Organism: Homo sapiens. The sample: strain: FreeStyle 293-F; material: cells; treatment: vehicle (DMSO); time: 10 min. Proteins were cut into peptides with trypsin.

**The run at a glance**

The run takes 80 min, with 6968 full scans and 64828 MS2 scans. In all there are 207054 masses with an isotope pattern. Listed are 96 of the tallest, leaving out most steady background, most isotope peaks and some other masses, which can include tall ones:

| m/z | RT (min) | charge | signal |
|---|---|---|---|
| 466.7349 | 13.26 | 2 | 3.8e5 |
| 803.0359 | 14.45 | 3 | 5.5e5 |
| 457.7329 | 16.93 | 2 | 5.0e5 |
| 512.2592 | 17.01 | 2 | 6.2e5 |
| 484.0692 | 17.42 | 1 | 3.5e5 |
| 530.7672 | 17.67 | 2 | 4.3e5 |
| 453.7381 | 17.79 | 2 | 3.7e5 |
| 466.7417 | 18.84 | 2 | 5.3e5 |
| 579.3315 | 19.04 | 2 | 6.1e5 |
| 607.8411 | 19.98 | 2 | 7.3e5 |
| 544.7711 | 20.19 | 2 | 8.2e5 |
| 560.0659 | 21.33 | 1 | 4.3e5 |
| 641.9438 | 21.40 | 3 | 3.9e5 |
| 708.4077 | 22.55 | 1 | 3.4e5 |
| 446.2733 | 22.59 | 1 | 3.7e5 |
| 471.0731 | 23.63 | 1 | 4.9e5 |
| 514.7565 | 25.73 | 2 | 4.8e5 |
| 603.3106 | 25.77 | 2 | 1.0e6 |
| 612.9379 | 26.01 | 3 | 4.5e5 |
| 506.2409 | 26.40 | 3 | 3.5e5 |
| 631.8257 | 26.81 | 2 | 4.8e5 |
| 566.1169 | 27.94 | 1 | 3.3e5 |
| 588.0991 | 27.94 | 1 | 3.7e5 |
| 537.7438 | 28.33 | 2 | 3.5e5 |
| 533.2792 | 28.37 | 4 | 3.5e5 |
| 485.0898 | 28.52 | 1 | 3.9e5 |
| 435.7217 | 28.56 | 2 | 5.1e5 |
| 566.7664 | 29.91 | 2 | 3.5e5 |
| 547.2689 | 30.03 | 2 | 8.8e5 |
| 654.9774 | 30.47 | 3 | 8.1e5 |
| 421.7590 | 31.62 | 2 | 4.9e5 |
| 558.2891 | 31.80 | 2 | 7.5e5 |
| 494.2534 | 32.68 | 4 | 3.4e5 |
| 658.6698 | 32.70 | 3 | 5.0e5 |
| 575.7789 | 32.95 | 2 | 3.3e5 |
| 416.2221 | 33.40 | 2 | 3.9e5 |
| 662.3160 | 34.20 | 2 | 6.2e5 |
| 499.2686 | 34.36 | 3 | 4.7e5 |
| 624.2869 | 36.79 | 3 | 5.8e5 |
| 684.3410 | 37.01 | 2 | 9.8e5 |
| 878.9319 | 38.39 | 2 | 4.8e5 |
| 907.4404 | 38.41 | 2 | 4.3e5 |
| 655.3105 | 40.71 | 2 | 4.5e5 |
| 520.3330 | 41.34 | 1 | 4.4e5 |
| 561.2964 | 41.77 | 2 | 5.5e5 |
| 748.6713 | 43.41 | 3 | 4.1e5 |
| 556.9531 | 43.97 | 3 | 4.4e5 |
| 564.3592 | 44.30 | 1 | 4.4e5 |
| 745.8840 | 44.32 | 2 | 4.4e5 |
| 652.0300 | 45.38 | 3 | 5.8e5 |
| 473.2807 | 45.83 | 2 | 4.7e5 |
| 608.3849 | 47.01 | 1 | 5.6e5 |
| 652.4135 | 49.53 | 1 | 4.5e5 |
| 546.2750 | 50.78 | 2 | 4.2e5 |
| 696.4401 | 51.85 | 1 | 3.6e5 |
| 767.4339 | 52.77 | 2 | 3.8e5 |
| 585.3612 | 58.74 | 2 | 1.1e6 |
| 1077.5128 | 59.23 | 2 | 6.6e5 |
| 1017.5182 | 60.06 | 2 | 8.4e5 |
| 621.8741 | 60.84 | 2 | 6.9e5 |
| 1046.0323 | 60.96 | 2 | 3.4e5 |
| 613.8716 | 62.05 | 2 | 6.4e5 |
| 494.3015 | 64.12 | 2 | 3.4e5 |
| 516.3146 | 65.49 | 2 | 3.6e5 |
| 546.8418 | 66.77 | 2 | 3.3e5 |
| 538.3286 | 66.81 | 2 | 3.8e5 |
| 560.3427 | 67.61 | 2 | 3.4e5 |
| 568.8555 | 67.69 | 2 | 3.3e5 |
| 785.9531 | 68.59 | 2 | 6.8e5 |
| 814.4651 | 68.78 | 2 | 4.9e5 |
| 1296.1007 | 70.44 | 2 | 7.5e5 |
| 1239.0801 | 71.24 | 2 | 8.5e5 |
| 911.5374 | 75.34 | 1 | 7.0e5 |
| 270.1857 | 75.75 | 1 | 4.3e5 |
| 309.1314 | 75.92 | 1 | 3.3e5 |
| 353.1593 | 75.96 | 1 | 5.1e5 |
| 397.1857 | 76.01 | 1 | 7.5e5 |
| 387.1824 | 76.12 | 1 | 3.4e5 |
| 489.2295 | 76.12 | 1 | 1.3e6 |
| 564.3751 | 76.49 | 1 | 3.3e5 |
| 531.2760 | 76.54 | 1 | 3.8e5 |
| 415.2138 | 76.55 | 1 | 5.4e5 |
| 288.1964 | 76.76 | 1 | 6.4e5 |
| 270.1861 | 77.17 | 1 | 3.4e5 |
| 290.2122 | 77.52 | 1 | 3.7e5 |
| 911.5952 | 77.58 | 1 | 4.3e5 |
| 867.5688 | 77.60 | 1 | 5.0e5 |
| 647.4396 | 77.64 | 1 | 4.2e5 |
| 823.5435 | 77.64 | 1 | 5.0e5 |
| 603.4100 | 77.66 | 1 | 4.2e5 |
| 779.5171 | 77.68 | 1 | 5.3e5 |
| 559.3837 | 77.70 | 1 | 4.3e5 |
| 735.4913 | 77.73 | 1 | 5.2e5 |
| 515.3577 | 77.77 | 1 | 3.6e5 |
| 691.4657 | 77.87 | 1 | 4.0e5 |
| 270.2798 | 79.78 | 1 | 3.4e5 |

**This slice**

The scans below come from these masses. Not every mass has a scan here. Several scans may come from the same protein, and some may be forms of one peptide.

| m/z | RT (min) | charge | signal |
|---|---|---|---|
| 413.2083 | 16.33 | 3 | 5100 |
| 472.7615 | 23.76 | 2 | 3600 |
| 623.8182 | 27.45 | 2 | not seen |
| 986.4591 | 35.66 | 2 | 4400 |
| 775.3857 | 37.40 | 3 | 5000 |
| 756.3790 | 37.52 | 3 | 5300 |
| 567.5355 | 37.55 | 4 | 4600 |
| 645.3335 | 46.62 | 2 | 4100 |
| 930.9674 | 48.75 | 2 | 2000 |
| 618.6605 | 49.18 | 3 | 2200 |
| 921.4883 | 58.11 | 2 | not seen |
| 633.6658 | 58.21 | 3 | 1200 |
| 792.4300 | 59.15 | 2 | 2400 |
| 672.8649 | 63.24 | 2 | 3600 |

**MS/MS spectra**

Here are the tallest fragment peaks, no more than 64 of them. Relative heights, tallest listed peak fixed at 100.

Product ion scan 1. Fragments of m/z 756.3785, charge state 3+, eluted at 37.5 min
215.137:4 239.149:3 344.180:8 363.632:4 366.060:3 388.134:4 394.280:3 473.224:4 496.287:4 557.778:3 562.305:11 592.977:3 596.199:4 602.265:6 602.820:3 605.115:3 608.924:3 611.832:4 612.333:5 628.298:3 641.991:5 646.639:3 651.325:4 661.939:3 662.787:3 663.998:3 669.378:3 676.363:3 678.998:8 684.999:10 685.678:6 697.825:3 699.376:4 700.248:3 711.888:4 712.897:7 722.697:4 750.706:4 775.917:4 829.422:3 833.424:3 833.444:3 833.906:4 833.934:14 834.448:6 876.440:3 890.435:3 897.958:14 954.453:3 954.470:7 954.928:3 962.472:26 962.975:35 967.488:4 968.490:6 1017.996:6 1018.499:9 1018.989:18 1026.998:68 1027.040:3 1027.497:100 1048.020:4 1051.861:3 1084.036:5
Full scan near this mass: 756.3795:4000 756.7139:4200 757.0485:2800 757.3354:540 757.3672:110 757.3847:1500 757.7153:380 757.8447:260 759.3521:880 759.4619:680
Peptide candidates:
1. TLEEEDQSIVRPLETENHK (99%)
From: Nestin (NES, P48681)
What each peak is:
1027.50: y17²⁺ iso1
1027.00: y17²⁺
962.98: y16²⁺ iso1
962.47: y16²⁺
897.96: y15²⁺
562.31: y9²⁺
685.00: y17³⁺
1018.50: y17-NH3²⁺
344.18: b3
1018.00: y17-H2O²⁺
602.27: b5
612.33: y10²⁺ iso1
722.70: y18³⁺
215.14: b2
775.92: y13²⁺
388.13: int. EEE
611.83: y10²⁺
711.89: y12²⁺
750.71: precursor-NH3³⁺
967.49: y8
473.22: b4
496.29: int. RPLE
602.82: y10-H2O²⁺
628.30: y5
833.42: y14²⁺

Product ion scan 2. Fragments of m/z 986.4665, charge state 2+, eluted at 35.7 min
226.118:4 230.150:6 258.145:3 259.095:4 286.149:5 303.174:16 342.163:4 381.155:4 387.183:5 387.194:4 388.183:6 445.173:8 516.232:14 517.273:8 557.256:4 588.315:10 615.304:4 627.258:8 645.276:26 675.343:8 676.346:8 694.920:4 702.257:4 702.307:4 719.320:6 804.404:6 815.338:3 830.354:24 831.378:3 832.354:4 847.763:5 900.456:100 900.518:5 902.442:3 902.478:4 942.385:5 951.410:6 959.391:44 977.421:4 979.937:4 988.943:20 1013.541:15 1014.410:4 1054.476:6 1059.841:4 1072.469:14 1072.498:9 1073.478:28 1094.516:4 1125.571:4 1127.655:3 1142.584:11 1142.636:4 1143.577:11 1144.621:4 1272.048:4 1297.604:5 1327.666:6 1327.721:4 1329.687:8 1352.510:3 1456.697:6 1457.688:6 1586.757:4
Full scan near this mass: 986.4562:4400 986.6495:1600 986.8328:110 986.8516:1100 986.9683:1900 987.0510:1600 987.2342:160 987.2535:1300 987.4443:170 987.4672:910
Peptide candidates:
1. (cam)-SLEEEGQELPQSADVQR (75%)
2. another sequence or form (25%)
From: Nestin (NES, P48681), if the peptide is right
What each peak is:
900.46: y8
959.39: b8
645.28: b5
830.35: b7
303.17: y2
1013.54: y9
1072.47: b9
516.23: b4
1143.58: y10 iso1
1142.58: y10
588.32: y5
517.27: y4
675.34: y6
627.26: b5-H2O
1054.48: b9-H2O
1457.69: y13 iso1
1456.70: y13
1327.67: y12
230.15: a2
387.18: b3
942.39: b8-NH3
1297.60: b11
286.15: y2-NH3
226.12: int. PQ
702.31: b6
259.10: int. EE
1125.57: y10-NH3
258.15: b2

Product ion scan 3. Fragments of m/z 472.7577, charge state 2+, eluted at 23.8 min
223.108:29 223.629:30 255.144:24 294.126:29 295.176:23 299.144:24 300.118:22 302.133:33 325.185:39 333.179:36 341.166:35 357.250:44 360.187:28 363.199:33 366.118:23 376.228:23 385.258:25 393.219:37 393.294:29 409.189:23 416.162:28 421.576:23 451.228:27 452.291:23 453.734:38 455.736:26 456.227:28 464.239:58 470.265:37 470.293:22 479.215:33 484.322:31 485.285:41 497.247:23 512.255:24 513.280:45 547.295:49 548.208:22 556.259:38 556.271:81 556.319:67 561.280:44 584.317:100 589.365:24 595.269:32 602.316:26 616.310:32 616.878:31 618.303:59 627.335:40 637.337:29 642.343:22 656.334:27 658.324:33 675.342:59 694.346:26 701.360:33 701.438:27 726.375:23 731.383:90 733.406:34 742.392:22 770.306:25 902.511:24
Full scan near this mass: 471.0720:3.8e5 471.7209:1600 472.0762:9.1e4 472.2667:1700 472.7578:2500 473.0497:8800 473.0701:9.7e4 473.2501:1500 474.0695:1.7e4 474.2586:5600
Peptide candidates:
1. (cam)-RLGEAWR (85%)
2. another sequence or form (15%)
From: Nestin (NES, P48681)
What each peak is:
584.32: b5
731.38: y6
556.32: a5
618.30: y5
513.28: b4
561.28: y4
485.29: a4

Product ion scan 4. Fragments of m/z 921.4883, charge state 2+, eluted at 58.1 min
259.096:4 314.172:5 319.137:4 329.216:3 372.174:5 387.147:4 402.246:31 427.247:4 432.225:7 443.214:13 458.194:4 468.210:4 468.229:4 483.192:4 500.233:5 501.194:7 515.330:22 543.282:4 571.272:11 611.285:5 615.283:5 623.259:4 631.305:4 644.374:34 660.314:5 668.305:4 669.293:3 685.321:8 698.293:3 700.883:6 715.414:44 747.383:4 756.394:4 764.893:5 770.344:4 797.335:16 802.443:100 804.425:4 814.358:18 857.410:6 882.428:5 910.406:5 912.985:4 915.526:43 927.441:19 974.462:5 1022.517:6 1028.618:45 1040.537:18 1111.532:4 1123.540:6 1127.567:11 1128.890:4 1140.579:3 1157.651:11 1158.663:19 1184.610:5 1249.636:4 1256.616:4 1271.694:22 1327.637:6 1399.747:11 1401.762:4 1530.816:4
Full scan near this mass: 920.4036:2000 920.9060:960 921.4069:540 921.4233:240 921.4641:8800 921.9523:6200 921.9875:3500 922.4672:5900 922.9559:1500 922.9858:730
Peptide candidates:
1. ALEEQNELLSAELGGLR (99%)
From: Nestin (NES, P48681)
What each peak is:
802.44: y8
1028.62: y10
715.41: y7
915.53: y9
644.37: y6
402.25: y4
515.33: y5
1271.69: y12
927.44: b8
814.36: b7
797.34: b7-NH3
443.21: b4
1399.75: y13
571.27: b5
1157.65: y11
1127.57: b10
685.32: b6
501.19: int. EEQN
1022.52: b9-H2O
1327.64: b12
372.17: int. LEE
314.17: b3
500.23: int. LEEQ
543.28: a5
756.39: y14-NH3²⁺

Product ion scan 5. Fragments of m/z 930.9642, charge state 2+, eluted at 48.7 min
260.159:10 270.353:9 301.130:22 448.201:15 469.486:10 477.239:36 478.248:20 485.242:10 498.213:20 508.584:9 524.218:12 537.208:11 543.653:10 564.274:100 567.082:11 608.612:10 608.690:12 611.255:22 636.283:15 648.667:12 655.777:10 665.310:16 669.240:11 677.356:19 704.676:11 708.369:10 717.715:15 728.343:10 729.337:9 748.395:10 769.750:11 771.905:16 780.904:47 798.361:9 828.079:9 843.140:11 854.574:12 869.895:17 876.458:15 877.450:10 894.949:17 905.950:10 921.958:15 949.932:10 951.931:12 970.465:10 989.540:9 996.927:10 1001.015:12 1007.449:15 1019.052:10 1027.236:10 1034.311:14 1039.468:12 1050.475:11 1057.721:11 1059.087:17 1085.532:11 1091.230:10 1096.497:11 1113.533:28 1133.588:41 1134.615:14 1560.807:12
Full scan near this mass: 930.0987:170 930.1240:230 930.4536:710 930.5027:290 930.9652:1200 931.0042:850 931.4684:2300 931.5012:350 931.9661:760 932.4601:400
Peptide candidates:
1. (cam)-WGPGSSVGSLQALSSSQR (40%)
2. another sequence or form (60%)
From: Nestin (NES, P48681), if the peptide is right
What each peak is:
564.27: y5
780.90: y16²⁺
1133.59: y11
477.24: y4
1113.53: b11
301.13: b2
611.26: b6-H2O
677.36: y6
771.91: y16-H2O²⁺
921.96: precursor-H2O²⁺
876.46: y8
1560.81: y16
524.22: b5-H2O
1085.53: a11
1096.50: b11-NH3
748.40: y7
728.34: b7
989.54: y9

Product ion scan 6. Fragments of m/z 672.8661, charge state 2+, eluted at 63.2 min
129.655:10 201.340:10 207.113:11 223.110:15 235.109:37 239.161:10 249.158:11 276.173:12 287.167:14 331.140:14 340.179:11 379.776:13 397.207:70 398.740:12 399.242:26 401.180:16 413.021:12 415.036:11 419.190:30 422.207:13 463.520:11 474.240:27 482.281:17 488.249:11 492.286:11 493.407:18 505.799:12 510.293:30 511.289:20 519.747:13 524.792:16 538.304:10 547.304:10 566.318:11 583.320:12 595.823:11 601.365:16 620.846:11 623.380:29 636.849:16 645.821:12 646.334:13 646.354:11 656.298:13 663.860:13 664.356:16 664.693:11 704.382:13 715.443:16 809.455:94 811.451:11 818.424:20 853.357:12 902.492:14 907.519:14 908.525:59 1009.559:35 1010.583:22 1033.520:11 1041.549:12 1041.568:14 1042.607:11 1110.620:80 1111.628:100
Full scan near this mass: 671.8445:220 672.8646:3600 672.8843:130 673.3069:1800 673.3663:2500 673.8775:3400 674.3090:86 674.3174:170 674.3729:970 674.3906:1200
Peptide candidates:
1. SFTTVWLIYSK (99%)
From: ER lumen protein-retaining receptor 1 (KDELR1, P24390)
What each peak is:
1111.63: y9 iso1
809.46: y6
1110.62: y9
397.21: y3
908.53: y7
235.11: b2
1009.56: y8
510.29: y4
419.19: b4-H2O
623.38: y5
399.24: int. VWL
664.36: precursor-NH3²⁺
663.86: precursor-H2O²⁺
207.11: a2
492.29: y4-H2O
488.25: int. TTVW
547.30: y9-NH3²⁺

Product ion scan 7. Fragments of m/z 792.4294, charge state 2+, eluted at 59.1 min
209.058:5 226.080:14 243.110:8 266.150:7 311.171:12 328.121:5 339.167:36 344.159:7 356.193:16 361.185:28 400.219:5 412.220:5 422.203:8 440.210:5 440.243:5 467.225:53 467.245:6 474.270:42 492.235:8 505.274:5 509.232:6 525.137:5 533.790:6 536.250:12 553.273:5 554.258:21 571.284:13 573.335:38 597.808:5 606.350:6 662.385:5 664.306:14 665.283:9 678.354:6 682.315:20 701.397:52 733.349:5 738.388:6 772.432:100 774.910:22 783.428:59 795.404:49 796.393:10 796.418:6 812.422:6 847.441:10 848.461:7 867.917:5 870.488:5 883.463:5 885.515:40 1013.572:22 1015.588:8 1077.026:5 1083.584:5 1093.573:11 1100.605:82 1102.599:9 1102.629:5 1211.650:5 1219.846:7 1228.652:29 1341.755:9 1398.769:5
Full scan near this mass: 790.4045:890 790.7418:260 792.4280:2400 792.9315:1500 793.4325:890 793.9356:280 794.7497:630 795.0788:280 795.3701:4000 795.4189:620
Peptide candidates:
1. (cam)-QGLQSQIAQVLEGR (30%)
2. another sequence or form (70%)
From: Nestin (NES, P48681), if the peptide is right
What each peak is:
772.43: y7
1100.61: y10
783.43: precursor-H2O²⁺
467.23: b4-NH3
701.40: y6
795.40: b7-NH3
474.27: y4
885.52: y8
573.34: y5
339.17: b3-NH3
361.19: y3
1013.57: y9
554.26: b5-NH3
682.32: b6-NH3
356.19: b3
226.08: b2-NH3
571.28: b5
1093.57: b10-NH3
1341.76: y12
243.11: b2
344.16: y3-NH3
812.42: b7
883.46: b8
1398.77: y13
553.27: b5-H2O
1083.58: y10-NH3
400.22: int. SQIA

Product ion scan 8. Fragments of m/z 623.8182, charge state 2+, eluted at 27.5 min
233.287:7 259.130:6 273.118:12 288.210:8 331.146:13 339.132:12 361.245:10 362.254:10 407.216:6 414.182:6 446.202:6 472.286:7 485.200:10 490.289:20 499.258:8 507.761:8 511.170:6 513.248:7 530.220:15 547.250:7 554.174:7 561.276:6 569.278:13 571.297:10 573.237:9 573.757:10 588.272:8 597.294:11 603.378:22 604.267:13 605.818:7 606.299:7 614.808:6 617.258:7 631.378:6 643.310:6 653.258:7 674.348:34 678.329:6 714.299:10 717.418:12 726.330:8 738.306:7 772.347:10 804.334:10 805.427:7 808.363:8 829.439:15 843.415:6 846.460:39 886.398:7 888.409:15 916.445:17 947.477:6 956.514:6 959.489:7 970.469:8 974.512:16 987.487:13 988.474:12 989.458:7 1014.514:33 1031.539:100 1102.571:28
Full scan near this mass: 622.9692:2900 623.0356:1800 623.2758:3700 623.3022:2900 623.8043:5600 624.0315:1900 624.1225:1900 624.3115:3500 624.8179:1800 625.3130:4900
Peptide candidates:
1. (cam)-SAGQENLETLK (90%)
From: Nestin (NES, P48681)
What each peak is:
1031.54: y9
846.46: y7
1014.51: y9-NH3
1102.57: y10
603.38: y5
490.29: y4
974.51: y8
829.44: y7-NH3
530.22: b5
273.12: b3
717.42: y6
361.25: y3
507.76: y9-NH3²⁺
886.40: b8
472.29: y4-H2O
614.81: precursor-H2O²⁺
956.51: y8-H2O

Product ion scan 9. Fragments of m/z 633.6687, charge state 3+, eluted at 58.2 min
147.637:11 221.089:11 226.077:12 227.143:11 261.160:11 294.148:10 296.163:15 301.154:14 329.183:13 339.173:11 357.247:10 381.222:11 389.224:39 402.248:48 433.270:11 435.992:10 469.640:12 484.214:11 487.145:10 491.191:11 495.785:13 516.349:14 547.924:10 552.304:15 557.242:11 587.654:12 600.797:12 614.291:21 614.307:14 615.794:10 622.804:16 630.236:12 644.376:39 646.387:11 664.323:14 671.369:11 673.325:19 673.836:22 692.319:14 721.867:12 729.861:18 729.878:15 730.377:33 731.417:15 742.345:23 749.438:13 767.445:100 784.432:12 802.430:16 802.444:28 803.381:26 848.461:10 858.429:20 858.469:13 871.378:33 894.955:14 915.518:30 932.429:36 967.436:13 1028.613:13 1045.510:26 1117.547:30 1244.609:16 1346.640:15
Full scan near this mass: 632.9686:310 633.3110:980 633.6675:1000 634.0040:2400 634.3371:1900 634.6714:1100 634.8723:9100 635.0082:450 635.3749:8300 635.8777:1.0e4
Peptide candidates:
1. (cam)-ALEEQNELLSAELGGLR (30%)
2. another sequence or form (70%)
From: Nestin (NES, P48681), if the peptide is right
What each peak is:
402.25: y4
644.38: y6
871.38: b7
915.52: y9
802.44: y8
742.35: b6
967.44: b8-NH3
1028.61: y10
784.43: y8-H2O

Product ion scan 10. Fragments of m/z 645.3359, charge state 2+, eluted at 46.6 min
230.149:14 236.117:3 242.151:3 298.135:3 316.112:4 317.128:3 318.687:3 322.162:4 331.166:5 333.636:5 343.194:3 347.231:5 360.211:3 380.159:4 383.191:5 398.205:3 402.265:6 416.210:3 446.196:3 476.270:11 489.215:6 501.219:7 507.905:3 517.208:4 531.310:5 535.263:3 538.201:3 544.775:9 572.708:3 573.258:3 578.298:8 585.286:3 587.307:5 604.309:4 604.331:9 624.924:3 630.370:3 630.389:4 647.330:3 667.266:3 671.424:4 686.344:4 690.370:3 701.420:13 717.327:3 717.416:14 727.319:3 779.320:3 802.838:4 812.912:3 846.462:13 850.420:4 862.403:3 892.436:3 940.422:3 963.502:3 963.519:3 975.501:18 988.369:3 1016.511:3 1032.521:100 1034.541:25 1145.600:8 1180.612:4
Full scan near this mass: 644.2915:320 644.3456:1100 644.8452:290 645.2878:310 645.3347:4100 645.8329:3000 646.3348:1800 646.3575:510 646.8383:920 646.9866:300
Peptide candidates: not identified

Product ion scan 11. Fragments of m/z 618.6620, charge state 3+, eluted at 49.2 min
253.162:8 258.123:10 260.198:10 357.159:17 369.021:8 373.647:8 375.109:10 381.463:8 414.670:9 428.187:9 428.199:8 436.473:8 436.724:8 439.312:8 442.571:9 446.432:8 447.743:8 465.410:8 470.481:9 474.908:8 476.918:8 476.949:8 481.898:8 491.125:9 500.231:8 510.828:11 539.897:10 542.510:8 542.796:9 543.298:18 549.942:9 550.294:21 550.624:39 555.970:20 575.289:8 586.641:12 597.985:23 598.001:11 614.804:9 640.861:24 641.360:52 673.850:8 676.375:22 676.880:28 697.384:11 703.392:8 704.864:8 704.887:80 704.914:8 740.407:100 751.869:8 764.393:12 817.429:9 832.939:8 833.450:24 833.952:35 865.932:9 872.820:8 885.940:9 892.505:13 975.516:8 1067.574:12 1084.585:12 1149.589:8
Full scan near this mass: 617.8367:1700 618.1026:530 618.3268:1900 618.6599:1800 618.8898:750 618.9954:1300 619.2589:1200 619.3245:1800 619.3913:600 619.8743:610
Peptide candidates:
1. TSWAGAPVH(cam)LGQGQFLK (35%)
2. another sequence or form (65%)
From: Nestin (NES, P48681), if the peptide is right
What each peak is:
740.41: y14²⁺
704.89: y13²⁺
833.95: y15²⁺ iso1
676.88: y12²⁺ iso1
640.86: y11²⁺
833.45: y15²⁺
676.38: y12²⁺
555.97: y15³⁺
357.16: b3-H2O
1067.57: y9-NH3
1084.59: y9
260.20: y2
542.80: y9²⁺
428.20: b4-H2O

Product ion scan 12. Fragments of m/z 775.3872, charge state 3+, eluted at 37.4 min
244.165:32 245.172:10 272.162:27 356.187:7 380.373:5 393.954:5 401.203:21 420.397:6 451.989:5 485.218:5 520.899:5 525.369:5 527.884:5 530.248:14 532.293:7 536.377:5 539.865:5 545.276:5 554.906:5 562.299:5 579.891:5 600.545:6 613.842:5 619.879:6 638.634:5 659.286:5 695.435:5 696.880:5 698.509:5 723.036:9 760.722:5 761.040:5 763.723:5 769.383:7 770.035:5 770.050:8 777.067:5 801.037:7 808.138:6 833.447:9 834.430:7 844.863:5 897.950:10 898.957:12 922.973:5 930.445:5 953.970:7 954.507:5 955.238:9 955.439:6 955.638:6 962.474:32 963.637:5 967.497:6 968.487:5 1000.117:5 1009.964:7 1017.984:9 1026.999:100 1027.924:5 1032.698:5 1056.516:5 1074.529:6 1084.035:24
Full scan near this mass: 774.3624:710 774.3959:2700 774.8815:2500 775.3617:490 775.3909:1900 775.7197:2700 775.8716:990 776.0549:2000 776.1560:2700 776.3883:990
Peptide candidates:
1. (cam)-TLEEEDQSIVRPLETENHK (35%)
2. another sequence or form (65%)
From: Nestin (NES, P48681), if the peptide is right
What each peak is:
1027.00: y17²⁺
962.47: y16²⁺
244.17: a2
272.16: b2
401.20: b3
530.25: b4
897.95: y15²⁺
1017.98: y17-H2O²⁺
833.45: y14²⁺
769.38: precursor-H2O³⁺
953.97: y16-NH3²⁺
1074.53: y18-H2O²⁺
955.44: b16-NH3²⁺
967.50: y8
659.29: b5
562.30: y9²⁺

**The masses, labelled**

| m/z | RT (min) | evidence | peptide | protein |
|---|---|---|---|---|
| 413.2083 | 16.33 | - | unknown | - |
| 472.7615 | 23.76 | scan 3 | (cam)-RLGEAWR | NES |
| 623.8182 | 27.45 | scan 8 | (cam)-SAGQENLETLK | NES |
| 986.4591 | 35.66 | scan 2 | (cam)-SLEEEGQELPQSADVQR (uncertain) | NES, if the peptide is right |
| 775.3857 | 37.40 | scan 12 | (cam)-TLEEEDQSIVRPLETENHK (only a guess) | NES, if the peptide is right |
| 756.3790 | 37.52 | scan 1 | TLEEEDQSIVRPLETENHK | NES |
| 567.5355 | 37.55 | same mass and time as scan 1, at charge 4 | TLEEEDQSIVRPLETENHK | NES |
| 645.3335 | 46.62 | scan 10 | unknown | - |
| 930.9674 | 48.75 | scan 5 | (cam)-WGPGSSVGSLQALSSSQR (only a guess) | NES, if the peptide is right |
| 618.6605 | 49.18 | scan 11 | TSWAGAPVH(cam)LGQGQFLK (only a guess) | NES, if the peptide is right |
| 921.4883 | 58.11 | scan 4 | ALEEQNELLSAELGGLR | NES |
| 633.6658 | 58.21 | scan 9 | (cam)-ALEEQNELLSAELGGLR (only a guess) | NES, if the peptide is right |
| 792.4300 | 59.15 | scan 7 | (cam)-QGLQSQIAQVLEGR (only a guess) | NES, if the peptide is right |
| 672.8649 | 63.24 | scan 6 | SFTTVWLIYSK | KDELR1 |

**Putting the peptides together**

- Scans 1, 3, 4 and 8: 4 peptides of Nestin (NES, P48681). These scans cover residues 28-44, 181-187, 724-742 and 831-841 of its 1621 residues. Scans 2, 5, 7, 9, 11 and 12 may belong here too.